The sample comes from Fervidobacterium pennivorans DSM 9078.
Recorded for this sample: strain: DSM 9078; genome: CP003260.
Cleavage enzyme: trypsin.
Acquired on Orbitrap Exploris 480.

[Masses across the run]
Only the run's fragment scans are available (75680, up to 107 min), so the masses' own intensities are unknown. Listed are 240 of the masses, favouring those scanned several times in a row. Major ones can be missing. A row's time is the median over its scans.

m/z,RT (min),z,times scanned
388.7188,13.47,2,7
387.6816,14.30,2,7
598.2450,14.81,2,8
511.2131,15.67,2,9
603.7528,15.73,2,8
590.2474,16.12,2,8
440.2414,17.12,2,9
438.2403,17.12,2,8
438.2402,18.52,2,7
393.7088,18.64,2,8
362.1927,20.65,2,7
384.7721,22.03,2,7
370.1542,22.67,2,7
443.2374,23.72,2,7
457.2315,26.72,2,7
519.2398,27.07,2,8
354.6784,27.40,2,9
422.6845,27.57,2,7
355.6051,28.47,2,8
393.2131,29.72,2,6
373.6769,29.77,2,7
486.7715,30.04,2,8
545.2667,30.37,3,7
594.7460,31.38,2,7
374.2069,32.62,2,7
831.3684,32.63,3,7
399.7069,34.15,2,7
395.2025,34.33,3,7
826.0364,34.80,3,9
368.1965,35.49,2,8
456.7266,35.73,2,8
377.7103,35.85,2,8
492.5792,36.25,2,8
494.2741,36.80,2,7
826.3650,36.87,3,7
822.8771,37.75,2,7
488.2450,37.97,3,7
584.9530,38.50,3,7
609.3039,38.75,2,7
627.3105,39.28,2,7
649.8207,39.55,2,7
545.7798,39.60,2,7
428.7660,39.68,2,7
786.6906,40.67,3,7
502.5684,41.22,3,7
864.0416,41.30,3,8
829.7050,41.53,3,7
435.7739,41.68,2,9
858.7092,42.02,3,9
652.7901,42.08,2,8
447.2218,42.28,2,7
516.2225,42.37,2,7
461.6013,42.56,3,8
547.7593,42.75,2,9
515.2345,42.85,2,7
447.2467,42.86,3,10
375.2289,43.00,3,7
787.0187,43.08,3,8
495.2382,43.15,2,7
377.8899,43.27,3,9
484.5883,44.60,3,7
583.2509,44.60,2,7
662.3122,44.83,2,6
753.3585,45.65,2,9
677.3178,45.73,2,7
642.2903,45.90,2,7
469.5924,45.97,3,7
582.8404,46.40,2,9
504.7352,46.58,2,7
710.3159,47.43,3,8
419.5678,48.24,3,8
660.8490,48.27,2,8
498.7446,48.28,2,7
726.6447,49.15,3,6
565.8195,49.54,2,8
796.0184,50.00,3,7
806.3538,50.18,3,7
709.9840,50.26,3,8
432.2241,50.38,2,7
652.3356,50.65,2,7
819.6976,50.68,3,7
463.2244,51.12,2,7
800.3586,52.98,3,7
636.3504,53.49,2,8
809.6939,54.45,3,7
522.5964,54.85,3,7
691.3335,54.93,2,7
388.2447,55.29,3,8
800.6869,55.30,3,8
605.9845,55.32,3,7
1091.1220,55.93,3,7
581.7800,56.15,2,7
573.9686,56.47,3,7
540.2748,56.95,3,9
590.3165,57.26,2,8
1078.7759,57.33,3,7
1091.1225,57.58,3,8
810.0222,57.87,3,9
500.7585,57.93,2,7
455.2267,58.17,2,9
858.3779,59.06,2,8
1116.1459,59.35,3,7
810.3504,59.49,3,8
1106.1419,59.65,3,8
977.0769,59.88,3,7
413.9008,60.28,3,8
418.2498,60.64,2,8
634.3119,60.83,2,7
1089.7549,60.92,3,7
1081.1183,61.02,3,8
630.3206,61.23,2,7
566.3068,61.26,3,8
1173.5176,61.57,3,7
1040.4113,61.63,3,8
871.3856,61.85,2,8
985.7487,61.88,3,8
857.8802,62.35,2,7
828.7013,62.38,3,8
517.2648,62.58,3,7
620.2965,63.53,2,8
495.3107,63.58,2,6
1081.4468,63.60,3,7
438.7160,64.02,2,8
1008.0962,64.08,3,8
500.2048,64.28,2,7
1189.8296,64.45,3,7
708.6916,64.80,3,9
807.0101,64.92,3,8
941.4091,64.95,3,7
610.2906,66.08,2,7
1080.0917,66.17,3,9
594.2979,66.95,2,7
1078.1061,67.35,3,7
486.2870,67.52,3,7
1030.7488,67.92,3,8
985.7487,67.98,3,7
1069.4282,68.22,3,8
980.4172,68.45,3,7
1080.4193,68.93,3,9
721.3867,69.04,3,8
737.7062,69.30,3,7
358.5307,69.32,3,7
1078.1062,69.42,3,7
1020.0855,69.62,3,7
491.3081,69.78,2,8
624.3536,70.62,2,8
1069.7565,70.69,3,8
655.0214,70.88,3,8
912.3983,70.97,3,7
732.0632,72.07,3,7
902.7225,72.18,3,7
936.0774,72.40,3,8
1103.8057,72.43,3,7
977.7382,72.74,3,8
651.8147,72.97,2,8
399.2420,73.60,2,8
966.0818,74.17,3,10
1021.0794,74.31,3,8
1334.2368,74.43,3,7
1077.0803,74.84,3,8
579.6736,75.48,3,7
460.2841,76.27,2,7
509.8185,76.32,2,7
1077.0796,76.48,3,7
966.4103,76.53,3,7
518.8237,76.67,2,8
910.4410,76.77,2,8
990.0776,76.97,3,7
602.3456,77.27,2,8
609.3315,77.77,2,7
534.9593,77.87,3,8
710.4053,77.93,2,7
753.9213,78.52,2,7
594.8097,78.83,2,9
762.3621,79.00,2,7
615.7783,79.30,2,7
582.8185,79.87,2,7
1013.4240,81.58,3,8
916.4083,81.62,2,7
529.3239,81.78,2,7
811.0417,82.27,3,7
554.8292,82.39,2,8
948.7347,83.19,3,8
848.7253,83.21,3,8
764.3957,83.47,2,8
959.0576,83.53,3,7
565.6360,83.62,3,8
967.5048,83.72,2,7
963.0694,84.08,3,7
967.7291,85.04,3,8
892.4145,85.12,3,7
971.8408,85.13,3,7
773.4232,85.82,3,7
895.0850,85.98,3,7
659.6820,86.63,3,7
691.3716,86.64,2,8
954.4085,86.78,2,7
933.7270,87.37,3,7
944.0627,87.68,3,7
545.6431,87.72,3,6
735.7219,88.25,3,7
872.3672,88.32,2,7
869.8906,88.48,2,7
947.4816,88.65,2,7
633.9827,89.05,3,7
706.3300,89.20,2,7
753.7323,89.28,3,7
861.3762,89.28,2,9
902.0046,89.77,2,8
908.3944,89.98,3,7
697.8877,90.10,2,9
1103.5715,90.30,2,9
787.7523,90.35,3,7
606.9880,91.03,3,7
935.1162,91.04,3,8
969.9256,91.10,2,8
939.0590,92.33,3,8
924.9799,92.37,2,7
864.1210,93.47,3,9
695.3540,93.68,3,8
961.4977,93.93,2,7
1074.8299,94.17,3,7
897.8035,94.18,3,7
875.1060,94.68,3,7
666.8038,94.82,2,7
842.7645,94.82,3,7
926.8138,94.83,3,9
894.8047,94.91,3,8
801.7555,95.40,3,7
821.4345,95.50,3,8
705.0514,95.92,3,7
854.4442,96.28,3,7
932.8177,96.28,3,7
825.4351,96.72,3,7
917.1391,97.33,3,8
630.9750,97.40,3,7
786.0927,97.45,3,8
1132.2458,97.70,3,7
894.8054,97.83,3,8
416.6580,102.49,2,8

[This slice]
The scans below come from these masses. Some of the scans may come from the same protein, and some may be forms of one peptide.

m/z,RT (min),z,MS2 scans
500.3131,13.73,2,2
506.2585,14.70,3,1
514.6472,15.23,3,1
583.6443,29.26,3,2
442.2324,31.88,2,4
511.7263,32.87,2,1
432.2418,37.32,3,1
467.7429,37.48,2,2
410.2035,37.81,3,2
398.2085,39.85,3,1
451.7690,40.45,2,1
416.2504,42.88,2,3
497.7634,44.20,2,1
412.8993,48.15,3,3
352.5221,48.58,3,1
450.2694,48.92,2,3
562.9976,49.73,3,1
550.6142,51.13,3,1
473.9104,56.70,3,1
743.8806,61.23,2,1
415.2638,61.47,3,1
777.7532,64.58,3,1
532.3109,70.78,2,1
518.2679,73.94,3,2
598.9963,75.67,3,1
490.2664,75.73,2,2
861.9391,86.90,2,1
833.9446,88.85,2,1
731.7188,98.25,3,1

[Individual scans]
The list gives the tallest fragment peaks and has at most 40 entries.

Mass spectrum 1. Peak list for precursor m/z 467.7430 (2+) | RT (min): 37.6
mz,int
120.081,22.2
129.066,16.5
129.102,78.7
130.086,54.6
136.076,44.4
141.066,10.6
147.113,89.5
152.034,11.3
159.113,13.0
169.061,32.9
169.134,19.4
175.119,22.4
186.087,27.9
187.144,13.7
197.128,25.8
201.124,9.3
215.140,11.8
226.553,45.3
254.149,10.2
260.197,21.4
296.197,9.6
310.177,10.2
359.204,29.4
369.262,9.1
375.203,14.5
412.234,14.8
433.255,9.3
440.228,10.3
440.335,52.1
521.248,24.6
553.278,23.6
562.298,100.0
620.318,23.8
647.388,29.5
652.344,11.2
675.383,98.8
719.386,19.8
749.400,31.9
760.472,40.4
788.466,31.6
Fragment matches: y1 = 147.113, y2 = 310.177, y4 = 553.278, y5 = 652.344, y6 = 749.400, y6++ = 375.203, b2 = 186.087, y1-H2O = 129.102, y1-NH3 = 130.086, b2-NH3 = 169.061, int PVG = 254.149, int PVGW = 440.228, imm. Y = 136.076
Proposed sequence: GQPVGWYK
Match confidence: 0.99
Other possibilities: -
From: CRISPR-associated protein, Cmr1 family (Ferpe_1537, H9UDL2)

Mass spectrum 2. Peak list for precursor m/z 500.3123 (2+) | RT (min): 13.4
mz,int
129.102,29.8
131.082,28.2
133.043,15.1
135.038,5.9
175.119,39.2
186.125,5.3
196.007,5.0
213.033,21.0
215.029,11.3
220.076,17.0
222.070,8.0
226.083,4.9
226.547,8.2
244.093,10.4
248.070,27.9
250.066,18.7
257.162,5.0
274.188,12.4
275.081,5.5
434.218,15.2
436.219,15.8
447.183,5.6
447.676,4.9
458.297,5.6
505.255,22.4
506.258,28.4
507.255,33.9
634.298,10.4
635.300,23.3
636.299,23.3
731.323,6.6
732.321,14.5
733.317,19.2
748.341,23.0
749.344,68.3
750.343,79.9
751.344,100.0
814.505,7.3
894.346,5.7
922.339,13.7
Fragment matches: y4 = 458.297, y7 = 814.505, b2 = 186.125, y1-H2O = 129.102
Proposed sequence: GKEVKPTLK
Match confidence: 0.90
Other possibilities: -
From: Pyruvate, phosphate dikinase (Ferpe_0884, H9UBV4)

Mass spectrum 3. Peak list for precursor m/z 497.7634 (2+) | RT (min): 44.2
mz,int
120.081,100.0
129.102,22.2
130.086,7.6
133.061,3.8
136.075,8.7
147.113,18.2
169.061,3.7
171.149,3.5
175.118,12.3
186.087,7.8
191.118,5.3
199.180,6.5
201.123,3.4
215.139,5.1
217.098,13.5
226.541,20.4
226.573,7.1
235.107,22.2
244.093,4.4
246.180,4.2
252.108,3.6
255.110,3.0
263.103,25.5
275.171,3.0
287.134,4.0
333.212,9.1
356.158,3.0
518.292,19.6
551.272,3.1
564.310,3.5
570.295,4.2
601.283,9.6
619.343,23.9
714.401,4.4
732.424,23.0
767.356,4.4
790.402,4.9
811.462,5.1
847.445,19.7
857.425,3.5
Fragment matches: y1 = 147.113, y2 = 246.180, y3 = 333.212, y5 = 518.292, y6 = 619.343, y7 = 732.424, y8 = 847.445, b2 = 263.103, y1-H2O = 129.102, y1-NH3 = 130.086, a2 = 235.107, int GQ = 186.087, int LT = 215.139, int TGQ = 287.134, imm. F = 120.081
Proposed sequence: FDLTGQSVK
Match confidence: 0.99
Other possibilities: -
From: CRISPR-associated protein, Cmr1 family (Ferpe_1537, H9UDL2)

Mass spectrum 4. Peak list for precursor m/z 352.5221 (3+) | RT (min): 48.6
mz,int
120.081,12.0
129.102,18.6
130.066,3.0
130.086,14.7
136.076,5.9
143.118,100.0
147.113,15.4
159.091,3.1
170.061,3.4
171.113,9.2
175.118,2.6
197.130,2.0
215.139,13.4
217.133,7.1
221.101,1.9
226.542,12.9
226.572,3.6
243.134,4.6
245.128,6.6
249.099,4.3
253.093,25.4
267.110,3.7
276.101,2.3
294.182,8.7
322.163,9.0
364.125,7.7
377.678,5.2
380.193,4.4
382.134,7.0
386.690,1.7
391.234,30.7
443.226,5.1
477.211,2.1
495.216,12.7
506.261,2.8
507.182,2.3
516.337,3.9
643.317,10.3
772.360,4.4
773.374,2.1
Fragment matches: y1 = 147.113, y2 = 294.182, y3 = 391.234, y4 = 506.261, y5 = 643.317, y5++ = 322.163, y6 = 772.360, y7++ = 443.226, b2 = 171.113, y1-H2O = 129.102, y1-NH3 = 130.086, y6-H2O++ = 377.678, a2 = 143.118, int LE-CO = 215.139, int PF-CO = 217.133, int LE = 243.134, int PF = 245.128, int EH-H2O = 249.099, int HD = 253.093, int EH = 267.110, int EHD-H2O = 364.125, int LEH = 380.193, int EHD = 382.134, int LEHD = 495.216, imm. F = 120.081
Proposed sequence: GILEHDPFK
Match confidence: 0.99
Other possibilities: -
From: Pyruvate, phosphate dikinase (Ferpe_0884, H9UBV4)

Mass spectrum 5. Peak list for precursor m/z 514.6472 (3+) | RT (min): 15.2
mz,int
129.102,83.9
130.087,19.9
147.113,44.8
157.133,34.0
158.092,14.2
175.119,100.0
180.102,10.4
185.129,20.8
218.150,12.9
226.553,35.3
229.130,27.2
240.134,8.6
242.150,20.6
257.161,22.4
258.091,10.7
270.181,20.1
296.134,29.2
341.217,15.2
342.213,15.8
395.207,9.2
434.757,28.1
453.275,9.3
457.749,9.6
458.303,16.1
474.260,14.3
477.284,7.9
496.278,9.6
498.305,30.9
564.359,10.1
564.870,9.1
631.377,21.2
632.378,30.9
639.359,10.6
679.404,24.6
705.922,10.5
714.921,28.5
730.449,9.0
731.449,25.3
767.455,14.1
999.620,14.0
Fragment matches: y1 = 147.113, y4 = 458.303, y9 = 999.620, y10++ = 564.359, y12++ = 679.404, y12+++ = 453.275, y13++ = 714.921, b2 = 185.129, y1-H2O = 129.102, y1-NH3 = 130.087, y13-H2O++ = 705.922, a2 = 157.133
Proposed sequence: LATEKGKEVKPTLK
Match confidence: 0.90
Other possibilities: -
From: Pyruvate, phosphate dikinase (Ferpe_0884, H9UBV4)

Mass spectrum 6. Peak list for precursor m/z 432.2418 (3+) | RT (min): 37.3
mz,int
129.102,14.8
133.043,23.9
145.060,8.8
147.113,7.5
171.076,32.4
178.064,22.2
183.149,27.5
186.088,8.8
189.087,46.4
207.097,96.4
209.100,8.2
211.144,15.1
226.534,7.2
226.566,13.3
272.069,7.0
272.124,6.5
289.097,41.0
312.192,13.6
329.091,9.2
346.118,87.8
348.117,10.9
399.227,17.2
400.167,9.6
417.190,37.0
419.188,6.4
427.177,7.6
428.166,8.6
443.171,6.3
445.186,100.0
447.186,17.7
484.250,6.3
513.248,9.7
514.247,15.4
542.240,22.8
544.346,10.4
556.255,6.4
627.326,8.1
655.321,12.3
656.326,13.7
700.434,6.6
Fragment matches: y1 = 147.113, y5 = 544.346, y7 = 700.434, y1-H2O = 129.102
Proposed sequence: HIDTQGVGQLVK
Match confidence: 0.90
Other possibilities: -
From: Pyruvate, phosphate dikinase (Ferpe_0884, H9UBV4)

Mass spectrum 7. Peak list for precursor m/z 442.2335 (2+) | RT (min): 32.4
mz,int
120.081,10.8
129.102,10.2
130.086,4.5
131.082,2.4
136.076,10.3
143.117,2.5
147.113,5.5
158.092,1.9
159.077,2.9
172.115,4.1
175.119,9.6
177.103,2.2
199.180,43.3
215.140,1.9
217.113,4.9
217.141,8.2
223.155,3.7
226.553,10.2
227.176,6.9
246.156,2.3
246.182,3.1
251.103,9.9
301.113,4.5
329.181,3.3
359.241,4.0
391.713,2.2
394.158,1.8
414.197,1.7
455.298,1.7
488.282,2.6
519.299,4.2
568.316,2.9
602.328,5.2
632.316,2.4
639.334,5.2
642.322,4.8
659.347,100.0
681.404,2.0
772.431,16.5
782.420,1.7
Fragment matches: y1 = 147.113, y2 = 246.182, y5 = 639.334, y1-H2O = 129.102, y1-NH3 = 130.086, a2 = 217.141, imm. Y = 136.076
Proposed sequence: MIYTEVK
Match confidence: 0.85
Other possibilities: something unlisted (0.15)
From: CRISPR-associated protein, Cmr1 family (Ferpe_1537, H9UDL2)

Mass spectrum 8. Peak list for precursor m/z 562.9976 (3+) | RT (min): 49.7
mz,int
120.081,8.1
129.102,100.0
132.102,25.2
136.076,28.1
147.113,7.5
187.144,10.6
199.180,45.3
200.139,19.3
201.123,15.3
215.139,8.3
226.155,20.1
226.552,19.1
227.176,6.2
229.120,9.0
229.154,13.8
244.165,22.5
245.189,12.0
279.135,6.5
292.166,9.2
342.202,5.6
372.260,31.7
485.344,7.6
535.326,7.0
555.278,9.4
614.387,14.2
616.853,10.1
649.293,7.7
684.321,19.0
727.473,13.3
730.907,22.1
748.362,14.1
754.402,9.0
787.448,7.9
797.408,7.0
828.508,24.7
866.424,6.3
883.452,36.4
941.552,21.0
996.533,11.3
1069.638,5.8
Fragment matches: y1 = 147.113, y2 = 244.165, y3 = 372.260, y9 = 1069.638, y9++ = 535.326, y10++ = 616.853, y12++ = 730.907, y13++ = 787.448, b2 = 227.176, b3 = 342.202, y1-H2O = 129.102, y2-H2O = 226.155, a2 = 199.180, imm. Y = 136.076
Proposed sequence: IIDIYKLNEVNKPK
Match confidence: 0.99
Other possibilities: -
From: CRISPR-associated protein, Cmr1 family (Ferpe_1537, H9UDL2)

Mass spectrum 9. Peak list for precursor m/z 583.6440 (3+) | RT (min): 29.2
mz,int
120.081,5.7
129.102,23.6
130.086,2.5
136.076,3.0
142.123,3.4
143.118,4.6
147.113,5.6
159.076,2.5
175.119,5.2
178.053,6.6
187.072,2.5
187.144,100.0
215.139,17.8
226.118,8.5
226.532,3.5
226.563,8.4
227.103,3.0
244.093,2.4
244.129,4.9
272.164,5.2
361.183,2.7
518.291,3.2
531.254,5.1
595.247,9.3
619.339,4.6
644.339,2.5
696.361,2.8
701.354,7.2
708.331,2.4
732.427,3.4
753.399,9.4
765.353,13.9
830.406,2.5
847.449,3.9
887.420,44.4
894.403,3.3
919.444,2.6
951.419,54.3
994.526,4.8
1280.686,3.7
Compared with scan 3, the neutral mass is about 754.40 Da heavier. The peaks in common include scan 3's y1, y5, y6, y7 and y8.
Fragment matches: y1 = 147.113, y5 = 518.291, y6 = 619.339, y7 = 732.427, y8 = 847.449, y9 = 994.526, y12 = 1280.686, y14++ = 753.399, b2 = 244.129, y1-H2O = 129.102, y1-NH3 = 130.086, y13-NH3++ = 696.361, b2-H2O = 226.118, b2-NH3 = 227.103, imm. F = 120.081
Proposed sequence: KDPQTGKFDLTGQSVK
Match confidence: 0.99
Other possibilities: -
From: CRISPR-associated protein, Cmr1 family (Ferpe_1537, H9UDL2)
Looks chimeric with: TIGEGLSM(ox)GER (2+), giving y1 = 175.119, b2 = 215.139, y3 = 361.183, y5 = 595.247, y6 = 708.331, y7 = 765.353, y8 = 894.403, y9 = 951.419

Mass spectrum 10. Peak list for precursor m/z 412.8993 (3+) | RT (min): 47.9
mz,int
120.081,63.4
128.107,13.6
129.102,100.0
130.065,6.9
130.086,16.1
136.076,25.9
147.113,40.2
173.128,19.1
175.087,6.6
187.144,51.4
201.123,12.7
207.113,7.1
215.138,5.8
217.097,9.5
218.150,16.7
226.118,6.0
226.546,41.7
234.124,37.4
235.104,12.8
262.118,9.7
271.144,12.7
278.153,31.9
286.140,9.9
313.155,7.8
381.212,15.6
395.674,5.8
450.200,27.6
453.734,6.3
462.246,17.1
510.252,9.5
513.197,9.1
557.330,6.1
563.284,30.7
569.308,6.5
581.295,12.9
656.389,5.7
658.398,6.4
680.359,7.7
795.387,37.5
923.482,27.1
Fragment matches: y1 = 147.113, y2 = 218.150, y3 = 381.212, y4 = 510.252, y5 = 581.295, y6 = 680.359, y7 = 795.387, y8 = 923.482, y8++ = 462.246, y10++ = 569.308, b2 = 201.123, b5 = 557.330, b6 = 656.389, y1-H2O = 129.102, y1-NH3 = 130.086, y5-H2O = 563.284, y8-NH3++ = 453.734, a2 = 173.128, int DVA = 286.140, imm. Y = 136.076
Proposed sequence: VTIKDVAEYAK
Match confidence: 0.99
Other possibilities: -
From: Transcriptional regulator (Ferpe_1811, H9UEC1)

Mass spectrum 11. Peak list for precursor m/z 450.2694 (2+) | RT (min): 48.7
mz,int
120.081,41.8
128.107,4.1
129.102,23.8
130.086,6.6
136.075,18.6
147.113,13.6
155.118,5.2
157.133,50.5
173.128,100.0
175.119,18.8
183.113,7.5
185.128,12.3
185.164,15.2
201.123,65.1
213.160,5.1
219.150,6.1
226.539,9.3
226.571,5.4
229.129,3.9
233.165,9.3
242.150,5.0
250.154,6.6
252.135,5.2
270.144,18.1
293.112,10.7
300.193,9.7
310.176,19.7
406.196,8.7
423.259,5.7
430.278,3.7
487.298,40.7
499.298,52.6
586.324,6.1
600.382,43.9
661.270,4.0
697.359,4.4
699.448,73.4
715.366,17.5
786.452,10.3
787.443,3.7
Fragment matches: y1 = 175.119, y5 = 499.298, y5++ = 250.154, y8 = 786.452, b2 = 201.123, b2-H2O = 183.113, b3-H2O = 270.144, a2 = 173.128
Proposed sequence: LSSIPGIGR
Match confidence: 0.95
Other possibilities: -
From: Holliday junction branch migration complex subunit RuvA (ruvA, H9UC70)

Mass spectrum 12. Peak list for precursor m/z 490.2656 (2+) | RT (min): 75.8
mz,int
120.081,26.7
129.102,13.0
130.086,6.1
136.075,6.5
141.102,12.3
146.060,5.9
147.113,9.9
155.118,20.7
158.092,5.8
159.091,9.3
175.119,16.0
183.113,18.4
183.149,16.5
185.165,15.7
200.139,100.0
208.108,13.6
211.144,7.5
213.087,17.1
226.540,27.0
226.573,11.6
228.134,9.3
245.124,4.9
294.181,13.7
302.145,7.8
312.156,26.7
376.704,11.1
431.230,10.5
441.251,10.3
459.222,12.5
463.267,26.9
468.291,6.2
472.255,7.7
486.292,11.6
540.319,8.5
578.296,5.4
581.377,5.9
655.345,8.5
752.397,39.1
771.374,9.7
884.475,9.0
Fragment matches: y1 = 147.113, y2 = 294.181, y3 = 441.251, y4 = 540.319, y5 = 655.345, y6 = 752.397, y6++ = 376.704, b2 = 228.134, y1-H2O = 129.102, y1-NH3 = 130.086, a2 = 200.139, int IP-CO = 183.149, int IP = 211.144, int PD = 213.087, int PDV = 312.156, int PDVF = 459.222, imm. F = 120.081
Proposed sequence: NIPDVFFK
Match confidence: 0.99
Other possibilities: -
From: CRISPR-associated protein, Cmr1 family (Ferpe_1537, H9UDL2)

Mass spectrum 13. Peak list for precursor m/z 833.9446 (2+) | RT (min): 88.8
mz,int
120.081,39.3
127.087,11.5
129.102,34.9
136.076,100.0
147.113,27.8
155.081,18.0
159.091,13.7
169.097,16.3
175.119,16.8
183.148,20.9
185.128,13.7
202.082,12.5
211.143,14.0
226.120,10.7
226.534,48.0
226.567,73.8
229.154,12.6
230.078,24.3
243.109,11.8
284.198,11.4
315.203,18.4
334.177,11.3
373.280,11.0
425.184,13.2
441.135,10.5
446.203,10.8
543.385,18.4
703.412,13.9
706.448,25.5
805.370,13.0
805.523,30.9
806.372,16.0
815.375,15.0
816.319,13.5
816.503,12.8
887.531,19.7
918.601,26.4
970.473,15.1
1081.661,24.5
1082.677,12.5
Fragment matches: y1 = 147.113, y3 = 373.280, y5 = 543.385, y6 = 706.448, y7 = 805.523, y8 = 918.601, y9 = 1081.661, b2 = 230.078, y1-H2O = 129.102, b4-NH3 = 441.135, a2 = 202.082, int GIL = 284.198, int YGI = 334.177, imm. Y = 136.076
Proposed sequence: NDNNQYIVYGILLK
Match confidence: 0.99
Other possibilities: -
From: CRISPR-associated protein, Cmr1 family (Ferpe_1537, H9UDL2)

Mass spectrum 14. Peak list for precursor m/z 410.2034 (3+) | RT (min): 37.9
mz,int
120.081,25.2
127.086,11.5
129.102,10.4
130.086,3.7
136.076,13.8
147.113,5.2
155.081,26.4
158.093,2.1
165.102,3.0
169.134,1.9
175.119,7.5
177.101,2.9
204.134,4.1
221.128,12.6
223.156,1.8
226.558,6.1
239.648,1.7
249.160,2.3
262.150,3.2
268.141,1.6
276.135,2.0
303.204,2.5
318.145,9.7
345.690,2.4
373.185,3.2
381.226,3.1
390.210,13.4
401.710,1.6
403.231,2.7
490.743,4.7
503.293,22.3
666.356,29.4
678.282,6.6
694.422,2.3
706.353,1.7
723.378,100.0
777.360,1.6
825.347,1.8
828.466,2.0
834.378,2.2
Fragment matches: y1 = 147.113, y2 = 204.134, y3 = 303.204, y9++ = 490.743, y1-H2O = 129.102, y1-NH3 = 130.086, a2 = 221.128, imm. F = 120.081
Proposed sequence: TFGFSRDDVGK
Match confidence: 0.85
Other possibilities: something unlisted (0.15)
From: Pyruvate, phosphate dikinase (Ferpe_0884, H9UBV4)

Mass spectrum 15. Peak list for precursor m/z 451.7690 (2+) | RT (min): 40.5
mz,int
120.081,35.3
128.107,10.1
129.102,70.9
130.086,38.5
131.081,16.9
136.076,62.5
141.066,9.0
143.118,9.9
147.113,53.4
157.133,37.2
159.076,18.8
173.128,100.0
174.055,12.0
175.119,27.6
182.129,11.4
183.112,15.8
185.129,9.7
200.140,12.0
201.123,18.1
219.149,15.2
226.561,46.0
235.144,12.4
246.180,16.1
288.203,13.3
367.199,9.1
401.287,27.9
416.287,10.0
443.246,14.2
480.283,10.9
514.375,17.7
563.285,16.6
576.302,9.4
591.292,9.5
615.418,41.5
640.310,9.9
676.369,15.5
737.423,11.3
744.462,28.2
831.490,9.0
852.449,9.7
Fragment matches: y1 = 175.119, y2 = 288.203, y3 = 401.287, y4 = 514.375, y5 = 615.418, y6 = 744.462, y7 = 831.490, b2 = 159.076, b2-H2O = 141.066, a2 = 131.081
Proposed sequence: ASETIILR
Match confidence: 0.99
Other possibilities: -
From: Uncharacterized protein (Ferpe_0567, H9UB08)

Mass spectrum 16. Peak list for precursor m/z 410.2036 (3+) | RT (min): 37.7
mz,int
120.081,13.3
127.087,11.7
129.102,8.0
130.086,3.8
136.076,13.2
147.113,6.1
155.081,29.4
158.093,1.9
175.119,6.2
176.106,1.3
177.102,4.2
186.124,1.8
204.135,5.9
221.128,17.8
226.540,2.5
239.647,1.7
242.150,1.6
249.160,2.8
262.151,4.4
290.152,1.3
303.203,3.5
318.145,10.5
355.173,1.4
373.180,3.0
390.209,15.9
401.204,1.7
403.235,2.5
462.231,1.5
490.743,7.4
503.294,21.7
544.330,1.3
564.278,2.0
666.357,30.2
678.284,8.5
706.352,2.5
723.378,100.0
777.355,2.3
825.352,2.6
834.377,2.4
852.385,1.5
The same precursor as scan 14 and at about the same time. Recurring here: that scan's y1, y2, y3 and y9++.
Fragment matches: y1 = 147.113, y2 = 204.135, y3 = 303.203, y8++ = 462.231, y9++ = 490.743, y10++ = 564.278, y1-H2O = 129.102, y1-NH3 = 130.086, y2-H2O = 186.124, y4-NH3 = 401.204, a2 = 221.128, imm. F = 120.081
Proposed sequence: TFGFSRDDVGK
Match confidence: 0.98
Other possibilities: -
From: Pyruvate, phosphate dikinase (Ferpe_0884, H9UBV4)

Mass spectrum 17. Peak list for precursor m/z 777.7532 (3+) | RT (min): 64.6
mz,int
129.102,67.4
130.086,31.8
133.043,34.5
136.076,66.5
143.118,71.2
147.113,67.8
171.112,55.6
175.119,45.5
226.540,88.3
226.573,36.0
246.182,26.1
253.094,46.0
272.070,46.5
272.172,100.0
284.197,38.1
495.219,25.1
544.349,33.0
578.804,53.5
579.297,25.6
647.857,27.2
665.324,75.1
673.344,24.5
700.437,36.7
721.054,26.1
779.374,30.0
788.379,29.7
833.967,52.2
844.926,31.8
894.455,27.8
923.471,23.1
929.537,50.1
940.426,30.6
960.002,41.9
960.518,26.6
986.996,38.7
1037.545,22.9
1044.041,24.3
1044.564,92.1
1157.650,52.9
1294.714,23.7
Compared with scan 6, this peptide measures about 1036.53 Da heavier. Shared peaks include scan 6's y1, y5 and y7.
Fragment matches: y1 = 147.113, y2 = 246.182, y5 = 544.349, y7 = 700.437, y9 = 929.537, y10 = 1044.564, y11 = 1157.650, y12 = 1294.714, y12++ = 647.857, y15++ = 833.967, y17++ = 960.002, y19+++ = 721.054, b2 = 171.112, b3 = 284.197, b6 = 665.324, b9 = 1037.545, b15++ = 844.926, b16++ = 894.455, b18++ = 986.996, y1-H2O = 129.102, y1-NH3 = 130.086, b10-H2O++ = 578.804, b10-NH3++ = 579.297, a2 = 143.118, int HD = 253.094, int LEHD = 495.219
Proposed sequence: GILEHDPFKHIDTQGVGQLVK
Match confidence: 0.99
Other possibilities: -
From: Pyruvate, phosphate dikinase (Ferpe_0884, H9UBV4)

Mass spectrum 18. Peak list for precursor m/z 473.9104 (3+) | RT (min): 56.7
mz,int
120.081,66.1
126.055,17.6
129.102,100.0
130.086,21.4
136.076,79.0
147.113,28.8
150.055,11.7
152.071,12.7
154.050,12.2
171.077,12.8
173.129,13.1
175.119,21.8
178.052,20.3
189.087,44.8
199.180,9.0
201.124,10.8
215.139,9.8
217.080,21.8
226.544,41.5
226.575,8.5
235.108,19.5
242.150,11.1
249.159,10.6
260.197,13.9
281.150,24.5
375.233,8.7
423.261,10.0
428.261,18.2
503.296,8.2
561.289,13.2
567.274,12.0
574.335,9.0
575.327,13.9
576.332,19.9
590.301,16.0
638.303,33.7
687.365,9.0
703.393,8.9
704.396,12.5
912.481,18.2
Fragment matches: y1 = 147.113, y2 = 260.197, y3 = 423.261, y7 = 912.481, b2 = 217.080, y1-H2O = 129.102, y1-NH3 = 130.086, a2 = 189.087, imm. F = 120.081, imm. Y = 136.076
Proposed sequence: SEYKDFNLYIK
Match confidence: 0.99
Other possibilities: -
From: Uncharacterized protein (Ferpe_0567, H9UB08)

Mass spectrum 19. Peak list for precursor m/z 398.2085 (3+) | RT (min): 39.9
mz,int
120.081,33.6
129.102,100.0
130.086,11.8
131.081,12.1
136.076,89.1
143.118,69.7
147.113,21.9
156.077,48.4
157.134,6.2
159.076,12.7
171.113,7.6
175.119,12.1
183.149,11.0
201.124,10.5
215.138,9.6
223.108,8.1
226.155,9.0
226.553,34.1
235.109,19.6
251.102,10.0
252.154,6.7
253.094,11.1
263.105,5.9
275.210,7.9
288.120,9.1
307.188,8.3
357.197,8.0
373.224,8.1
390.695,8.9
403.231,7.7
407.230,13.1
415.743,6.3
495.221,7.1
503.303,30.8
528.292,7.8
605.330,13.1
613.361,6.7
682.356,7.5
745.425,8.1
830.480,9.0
Against scan 4, this peptide measures about 137.06 Da heavier. Shared peaks include that scan's b2. Moved by the same mass, divided by the ion's charge: scan 4's y3 to 528.292 (y4 here), y5++ to 390.695 (y6++ here).
Fragment matches: y1 = 156.077, y4 = 528.292, y6++ = 390.695, b2 = 171.113, a2 = 143.118, int PFK = 373.224, int LEHD = 495.221, imm. F = 120.081
Proposed sequence: GILEHDPFKH
Match confidence: 0.65
Other possibilities: something unlisted (0.35)
From: Pyruvate, phosphate dikinase (Ferpe_0884, H9UBV4), if the peptide is right

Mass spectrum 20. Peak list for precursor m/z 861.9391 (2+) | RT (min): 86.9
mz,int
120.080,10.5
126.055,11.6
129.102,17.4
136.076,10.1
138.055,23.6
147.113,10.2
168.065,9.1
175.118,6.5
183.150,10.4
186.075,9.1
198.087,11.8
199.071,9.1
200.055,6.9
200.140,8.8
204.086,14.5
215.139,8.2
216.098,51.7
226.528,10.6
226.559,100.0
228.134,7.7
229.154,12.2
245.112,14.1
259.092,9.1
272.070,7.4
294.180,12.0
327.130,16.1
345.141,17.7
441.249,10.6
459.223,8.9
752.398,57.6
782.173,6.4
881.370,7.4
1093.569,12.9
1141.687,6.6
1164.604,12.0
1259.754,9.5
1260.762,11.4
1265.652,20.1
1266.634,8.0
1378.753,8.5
Against scan 12, the neutral mass is about 743.35 Da heavier. Recurring here: that scan's y1, y2, y3 and y6.
Fragment matches: y1 = 147.113, y2 = 294.180, y3 = 441.249, y6 = 752.398, y9 = 1093.569, y10 = 1164.604, y11 = 1265.652, b2 = 216.098, b3 = 345.141, y1-H2O = 129.102, b2-H2O = 198.087, b2-NH3 = 199.071, b3-H2O = 327.130, int NI-CO = 200.140, int IT = 215.139, int NI = 228.134, int PDVF = 459.223, imm. F = 120.080
Proposed sequence: NTEITANNIPDVFFK
Match confidence: 0.99
Other possibilities: -
From: CRISPR-associated protein, Cmr1 family (Ferpe_1537, H9UDL2)

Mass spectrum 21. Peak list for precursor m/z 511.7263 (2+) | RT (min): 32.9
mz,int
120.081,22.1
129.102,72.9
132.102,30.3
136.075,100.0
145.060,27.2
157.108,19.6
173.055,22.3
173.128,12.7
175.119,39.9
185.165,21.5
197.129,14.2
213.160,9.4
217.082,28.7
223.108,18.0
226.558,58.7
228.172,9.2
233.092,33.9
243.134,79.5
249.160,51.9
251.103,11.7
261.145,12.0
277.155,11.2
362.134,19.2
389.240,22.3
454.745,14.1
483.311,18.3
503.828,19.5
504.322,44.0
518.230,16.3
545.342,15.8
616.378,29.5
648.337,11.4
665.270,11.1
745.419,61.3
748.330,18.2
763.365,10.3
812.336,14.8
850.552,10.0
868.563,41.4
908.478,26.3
Fragment matches: y1 = 132.102, y2 = 261.145, y3 = 389.240, y5 = 648.337, y6 = 763.365, b2 = 173.055, y2-H2O = 243.134, a2 = 145.060
Proposed sequence: DGSDC(cam)VKEL
Match confidence: 0.99
Other possibilities: -
From: CRISPR-associated protein, Cmr1 family (Ferpe_1537, H9UDL2)

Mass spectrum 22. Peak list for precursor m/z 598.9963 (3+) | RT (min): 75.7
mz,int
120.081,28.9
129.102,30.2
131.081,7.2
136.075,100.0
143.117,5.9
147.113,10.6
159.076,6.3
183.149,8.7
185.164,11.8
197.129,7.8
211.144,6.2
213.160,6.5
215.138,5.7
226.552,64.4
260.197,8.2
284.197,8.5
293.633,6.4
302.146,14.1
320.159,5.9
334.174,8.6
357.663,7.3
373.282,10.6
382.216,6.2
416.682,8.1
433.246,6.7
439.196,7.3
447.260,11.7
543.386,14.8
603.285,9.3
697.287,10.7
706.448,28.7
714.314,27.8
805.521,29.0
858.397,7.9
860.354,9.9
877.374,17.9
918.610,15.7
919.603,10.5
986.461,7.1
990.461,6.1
Against scan 13, this peptide measures about 128.09 Da heavier. Recurring here: that scan's y1, y3, y5, y6, y7 and y8.
Fragment matches: y1 = 147.113, y2 = 260.197, y3 = 373.282, y5 = 543.386, y6 = 706.448, y7 = 805.521, y8 = 918.610, b5++ = 293.633, b6 = 714.314, b6++ = 357.663, b7 = 877.374, b7++ = 439.196, b8 = 990.461, y1-H2O = 129.102, b6-NH3 = 697.287, b7-NH3 = 860.354, int IV-CO = 185.164, int IV = 213.160, int GIL = 284.197, int VYG = 320.159, int YGI = 334.174, int IVYG = 433.246, int YGIL = 447.260, imm. Y = 136.075
Proposed sequence: KNDNNQYIVYGILLK
Match confidence: 0.99
Other possibilities: -
From: CRISPR-associated protein, Cmr1 family (Ferpe_1537, H9UDL2)

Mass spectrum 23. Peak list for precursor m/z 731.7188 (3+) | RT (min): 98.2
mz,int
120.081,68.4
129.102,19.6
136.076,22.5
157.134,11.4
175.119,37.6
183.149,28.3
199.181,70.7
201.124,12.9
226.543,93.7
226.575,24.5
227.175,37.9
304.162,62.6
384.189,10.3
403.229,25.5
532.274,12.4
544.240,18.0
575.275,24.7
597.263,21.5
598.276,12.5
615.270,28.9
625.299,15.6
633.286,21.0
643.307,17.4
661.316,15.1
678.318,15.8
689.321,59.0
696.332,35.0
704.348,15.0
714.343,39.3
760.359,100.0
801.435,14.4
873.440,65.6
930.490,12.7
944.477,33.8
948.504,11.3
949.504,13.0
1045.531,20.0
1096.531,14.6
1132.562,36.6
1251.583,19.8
Fragment matches: y1 = 175.119, y2 = 304.162, y3 = 403.229, y5 = 575.275, y6 = 689.321, y7 = 760.359, y8 = 873.440, y9 = 944.477, y10 = 1045.531, y11 = 1132.562, b2 = 227.175, b8 = 801.435, b9 = 948.504, b9-H2O = 930.490, a2 = 199.181, int LS = 201.124, imm. F = 120.081, b9 isotope = 949.504
Proposed sequence: ILSSASIEFLSTAIANGDVER
Match confidence: 0.99
Other possibilities: -
From: Holliday junction branch migration complex subunit RuvA (ruvA, H9UC70)

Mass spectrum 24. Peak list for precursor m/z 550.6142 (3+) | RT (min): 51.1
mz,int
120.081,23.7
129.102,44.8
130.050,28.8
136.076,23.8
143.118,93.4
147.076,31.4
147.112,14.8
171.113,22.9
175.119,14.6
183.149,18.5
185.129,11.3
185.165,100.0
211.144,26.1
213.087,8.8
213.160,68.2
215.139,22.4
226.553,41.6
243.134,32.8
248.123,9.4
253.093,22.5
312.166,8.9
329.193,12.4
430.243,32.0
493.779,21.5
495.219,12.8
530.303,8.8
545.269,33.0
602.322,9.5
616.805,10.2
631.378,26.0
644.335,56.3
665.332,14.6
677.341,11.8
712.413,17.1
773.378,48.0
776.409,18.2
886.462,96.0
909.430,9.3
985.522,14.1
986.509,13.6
Relative to scan 17, this peptide measures about 681.42 Da lighter. Recurring here: scan 17's b2 and b6. Moved by the same mass: that scan's y9 to 248.123 (y2 here).
Fragment matches: y1 = 147.076, y2 = 248.123, y8 = 985.522, b2 = 171.113, b6 = 665.332, b8 = 909.430, b11++ = 644.335, y1-NH3 = 130.050, a2 = 143.118, int LEHD = 495.219, imm. F = 120.081
Proposed sequence: GILEHDPFKHIDTQ
Match confidence: 0.75
Other possibilities: something unlisted (0.25)
From: Pyruvate, phosphate dikinase (Ferpe_0884, H9UBV4), if the peptide is right

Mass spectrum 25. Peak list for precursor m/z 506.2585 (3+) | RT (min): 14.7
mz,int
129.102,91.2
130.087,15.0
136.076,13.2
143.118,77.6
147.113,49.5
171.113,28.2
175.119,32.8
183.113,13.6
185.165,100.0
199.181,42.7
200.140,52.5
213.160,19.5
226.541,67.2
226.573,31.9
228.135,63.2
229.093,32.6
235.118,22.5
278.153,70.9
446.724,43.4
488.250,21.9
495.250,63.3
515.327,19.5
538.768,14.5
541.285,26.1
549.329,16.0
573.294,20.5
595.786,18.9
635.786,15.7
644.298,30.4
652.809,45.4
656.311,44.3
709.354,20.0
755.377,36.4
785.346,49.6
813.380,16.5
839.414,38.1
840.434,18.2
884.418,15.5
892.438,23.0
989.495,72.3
Fragment matches: y1 = 175.119, y4 = 541.285, y5 = 656.311, y6 = 755.377, y7 = 892.438, y7++ = 446.724, y8 = 989.495, y8++ = 495.250, y9++ = 538.768, y10++ = 595.786, y11++ = 652.809, y12++ = 709.354, b2 = 213.160, y11-NH3++ = 644.298, a2 = 185.165
Proposed sequence: VLNNSPHVDQHTR
Match confidence: 0.99
Other possibilities: -
From: Transcriptional regulator (Ferpe_1811, H9UEC1)

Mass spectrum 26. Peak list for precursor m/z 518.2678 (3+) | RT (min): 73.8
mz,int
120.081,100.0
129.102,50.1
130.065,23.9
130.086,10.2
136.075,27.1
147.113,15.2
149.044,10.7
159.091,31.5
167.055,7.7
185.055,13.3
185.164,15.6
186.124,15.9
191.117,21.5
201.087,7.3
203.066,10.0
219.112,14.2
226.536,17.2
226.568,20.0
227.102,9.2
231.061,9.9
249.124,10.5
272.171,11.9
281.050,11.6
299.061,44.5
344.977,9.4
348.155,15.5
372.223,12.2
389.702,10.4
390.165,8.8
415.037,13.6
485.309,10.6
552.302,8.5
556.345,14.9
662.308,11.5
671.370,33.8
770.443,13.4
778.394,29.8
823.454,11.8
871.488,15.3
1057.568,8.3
Fragment matches: y1 = 147.113, y4 = 552.302, y6 = 778.394, y6++ = 389.702, b2 = 231.061, b6 = 662.308, y1-H2O = 129.102, y1-NH3 = 130.086, b5-H2O++ = 249.124, a2 = 203.066, int PEY = 390.165, imm. F = 120.081, imm. Y = 136.075
Proposed sequence: DDVGKFLPEYLEK
Match confidence: 0.90
Other possibilities: -
From: Pyruvate, phosphate dikinase (Ferpe_0884, H9UBV4)

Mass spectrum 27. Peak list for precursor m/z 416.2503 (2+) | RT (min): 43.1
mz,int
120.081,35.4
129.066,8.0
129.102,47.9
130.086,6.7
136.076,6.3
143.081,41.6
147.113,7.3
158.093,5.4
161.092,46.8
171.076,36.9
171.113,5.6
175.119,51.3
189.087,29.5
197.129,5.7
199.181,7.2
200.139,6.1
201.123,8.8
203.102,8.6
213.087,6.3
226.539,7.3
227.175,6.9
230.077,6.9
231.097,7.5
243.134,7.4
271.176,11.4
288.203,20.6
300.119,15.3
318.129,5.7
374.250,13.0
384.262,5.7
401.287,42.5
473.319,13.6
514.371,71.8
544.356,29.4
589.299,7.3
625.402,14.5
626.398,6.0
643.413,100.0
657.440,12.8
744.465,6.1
Fragment matches: none made
Proposed sequence: unassigned

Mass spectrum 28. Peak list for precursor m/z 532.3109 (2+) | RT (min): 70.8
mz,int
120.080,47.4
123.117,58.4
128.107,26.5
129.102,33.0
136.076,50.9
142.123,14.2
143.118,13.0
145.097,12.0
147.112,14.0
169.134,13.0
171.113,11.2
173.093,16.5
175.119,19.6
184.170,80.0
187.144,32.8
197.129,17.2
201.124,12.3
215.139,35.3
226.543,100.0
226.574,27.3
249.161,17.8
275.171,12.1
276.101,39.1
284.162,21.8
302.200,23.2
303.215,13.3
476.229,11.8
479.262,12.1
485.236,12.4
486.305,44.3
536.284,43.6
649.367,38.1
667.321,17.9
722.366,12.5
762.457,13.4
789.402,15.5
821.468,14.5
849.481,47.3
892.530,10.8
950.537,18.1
Fragment matches: y1 = 147.112, y3 = 275.171, y5 = 479.262, y6 = 536.284, y7 = 649.367, y8 = 762.457, y9 = 849.481, y10 = 950.537, b2 = 215.139, y1-H2O = 129.102, y2-NH3 = 201.124, b2-H2O = 197.129, b3-H2O = 284.162, a2 = 187.144, imm. F = 120.080
Proposed sequence: LTSLLGGFGAK
Match confidence: 0.99
Other possibilities: -
From: CRISPR-associated protein, Cmr1 family (Ferpe_1537, H9UDL2)

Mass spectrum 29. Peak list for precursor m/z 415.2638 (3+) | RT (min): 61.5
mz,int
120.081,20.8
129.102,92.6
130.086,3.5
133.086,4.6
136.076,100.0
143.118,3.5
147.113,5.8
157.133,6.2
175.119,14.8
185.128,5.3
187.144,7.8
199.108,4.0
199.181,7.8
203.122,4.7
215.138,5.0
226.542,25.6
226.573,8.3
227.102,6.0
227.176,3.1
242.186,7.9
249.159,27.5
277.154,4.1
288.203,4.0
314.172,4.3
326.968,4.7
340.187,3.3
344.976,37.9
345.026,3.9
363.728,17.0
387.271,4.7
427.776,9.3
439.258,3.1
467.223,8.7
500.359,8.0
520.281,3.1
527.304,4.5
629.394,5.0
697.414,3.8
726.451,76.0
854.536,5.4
Fragment matches: y1 = 175.119, y2 = 288.203, y3 = 387.271, y4 = 500.359, y5 = 629.394, y6 = 726.451, y6++ = 363.728, y7 = 854.536, y7++ = 427.776, b2 = 277.154, a2 = 249.159, int PE-CO = 199.108, int IL-CO = 199.181, int PE = 227.102, int IL = 227.176, int LK = 242.186, int PEL = 340.187, imm. Y = 136.076
Proposed sequence: YILKPELVIR
Match confidence: 0.99
Other possibilities: -
From: Transcriptional regulator (Ferpe_1811, H9UEC1)

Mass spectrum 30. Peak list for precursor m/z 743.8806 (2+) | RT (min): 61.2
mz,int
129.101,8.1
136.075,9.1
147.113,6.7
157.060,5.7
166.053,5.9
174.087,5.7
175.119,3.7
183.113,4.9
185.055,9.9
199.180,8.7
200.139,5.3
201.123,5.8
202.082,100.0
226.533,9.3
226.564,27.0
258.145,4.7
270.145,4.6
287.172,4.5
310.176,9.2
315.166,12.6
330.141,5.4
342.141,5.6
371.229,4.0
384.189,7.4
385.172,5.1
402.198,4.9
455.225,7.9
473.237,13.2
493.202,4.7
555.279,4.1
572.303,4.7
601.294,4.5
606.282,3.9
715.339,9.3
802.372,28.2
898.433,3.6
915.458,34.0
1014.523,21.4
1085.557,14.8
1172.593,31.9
Fragment matches: y1 = 147.113, y2 = 310.176, y4 = 601.294, y5 = 715.339, y6 = 802.372, y7 = 915.458, y9 = 1085.557, y10 = 1172.593, b2 = 202.082, b3 = 315.166, b4 = 402.198, b5 = 473.237, b6 = 572.303, b10 = 1014.523, y1-H2O = 129.101, y7-NH3 = 898.433, b2-NH3 = 185.055, b4-H2O = 384.189, b4-NH3 = 385.172, b5-H2O = 455.225, b6-NH3 = 555.279, a2 = 174.087, a3 = 287.172, int IS-H2O = 183.113, int IS = 201.123, int SAV = 258.145, int SNQ = 330.141, int ISAV = 371.229, int SNQY = 493.202, imm. Y = 136.075
Proposed sequence: SNISAVLSNQYYK
Match confidence: 0.99
Other possibilities: -
From: CRISPR-associated protein, Cmr1 family (Ferpe_1537, H9UDL2)

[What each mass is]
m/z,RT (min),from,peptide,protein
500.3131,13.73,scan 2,GKEVKPTLK,"Pyruvate, phosphate dikinase (H9UBV4)"
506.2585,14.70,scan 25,VLNNSPHVDQHTR,Transcriptional regulator (H9UEC1)
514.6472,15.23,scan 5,LATEKGKEVKPTLK,"Pyruvate, phosphate dikinase (H9UBV4)"
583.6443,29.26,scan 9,KDPQTGKFDLTGQSVK,"CRISPR-associated protein, Cmr1 family (H9UDL2)"
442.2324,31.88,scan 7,MIYTEVK,"CRISPR-associated protein, Cmr1 family (H9UDL2)"
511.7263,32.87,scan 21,DGSDC(cam)VKEL,"CRISPR-associated protein, Cmr1 family (H9UDL2)"
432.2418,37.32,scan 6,HIDTQGVGQLVK,"Pyruvate, phosphate dikinase (H9UBV4)"
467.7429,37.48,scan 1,GQPVGWYK,"CRISPR-associated protein, Cmr1 family (H9UDL2)"
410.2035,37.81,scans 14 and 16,TFGFSRDDVGK,"Pyruvate, phosphate dikinase (H9UBV4)"
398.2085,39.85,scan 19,GILEHDPFKH (uncertain),"Pyruvate, phosphate dikinase (H9UBV4), if the peptide is right"
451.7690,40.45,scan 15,ASETIILR,Uncharacterized protein (H9UB08)
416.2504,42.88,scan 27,unlabelled,-
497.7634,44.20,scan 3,FDLTGQSVK,"CRISPR-associated protein, Cmr1 family (H9UDL2)"
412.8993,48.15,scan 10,VTIKDVAEYAK,Transcriptional regulator (H9UEC1)
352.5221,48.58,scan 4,GILEHDPFK,"Pyruvate, phosphate dikinase (H9UBV4)"
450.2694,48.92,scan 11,LSSIPGIGR,ruvA
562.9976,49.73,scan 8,IIDIYKLNEVNKPK,"CRISPR-associated protein, Cmr1 family (H9UDL2)"
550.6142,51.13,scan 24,GILEHDPFKHIDTQ (uncertain),"Pyruvate, phosphate dikinase (H9UBV4), if the peptide is right"
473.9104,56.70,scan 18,SEYKDFNLYIK,Uncharacterized protein (H9UB08)
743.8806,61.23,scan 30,SNISAVLSNQYYK,"CRISPR-associated protein, Cmr1 family (H9UDL2)"
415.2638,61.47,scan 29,YILKPELVIR,Transcriptional regulator (H9UEC1)
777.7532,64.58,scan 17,GILEHDPFKHIDTQGVGQLVK,"Pyruvate, phosphate dikinase (H9UBV4)"
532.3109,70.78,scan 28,LTSLLGGFGAK,"CRISPR-associated protein, Cmr1 family (H9UDL2)"
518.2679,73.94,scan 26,DDVGKFLPEYLEK,"Pyruvate, phosphate dikinase (H9UBV4)"
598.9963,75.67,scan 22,KNDNNQYIVYGILLK,"CRISPR-associated protein, Cmr1 family (H9UDL2)"
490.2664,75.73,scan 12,NIPDVFFK,"CRISPR-associated protein, Cmr1 family (H9UDL2)"
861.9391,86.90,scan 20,NTEITANNIPDVFFK,"CRISPR-associated protein, Cmr1 family (H9UDL2)"
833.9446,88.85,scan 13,NDNNQYIVYGILLK,"CRISPR-associated protein, Cmr1 family (H9UDL2)"
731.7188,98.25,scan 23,ILSSASIEFLSTAIANGDVER,ruvA

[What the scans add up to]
- Scans 1, 3, 7, 8, 9, 12, 13, 20, 21, 22, 28 and 30: 12 peptides of CRISPR-associated protein, Cmr1 family (Ferpe_1537, H9UDL2). These scans cover residues 1-7, 18-33, 47-60, 175-185, 273-287, 297-304, 316-324 and 389-416 of its 465 residues.
- Scans 2, 4, 5, 6, 14, 16, 17 and 26: 7 peptides of Pyruvate, phosphate dikinase (Ferpe_0884, H9UBV4). These scans cover residues 780-833 of its 881 residues. Scans 19 and 24 may belong here too.
- Scans 10, 25 and 29: 3 peptides of Transcriptional regulator (Ferpe_1811, H9UEC1). These scans cover residues 11-21, 30-42 and 322-331 of its 333 residues.
- Scans 11 and 23: 2 peptides of Holliday junction branch migration complex subunit RuvA (ruvA, H9UC70). These scans cover residues 88-117 of its 187 residues.
- Scans 15 and 18: 2 peptides of Uncharacterized protein (Ferpe_0567, H9UB08). These scans cover residues 2-9 and 70-80 of its 166 residues.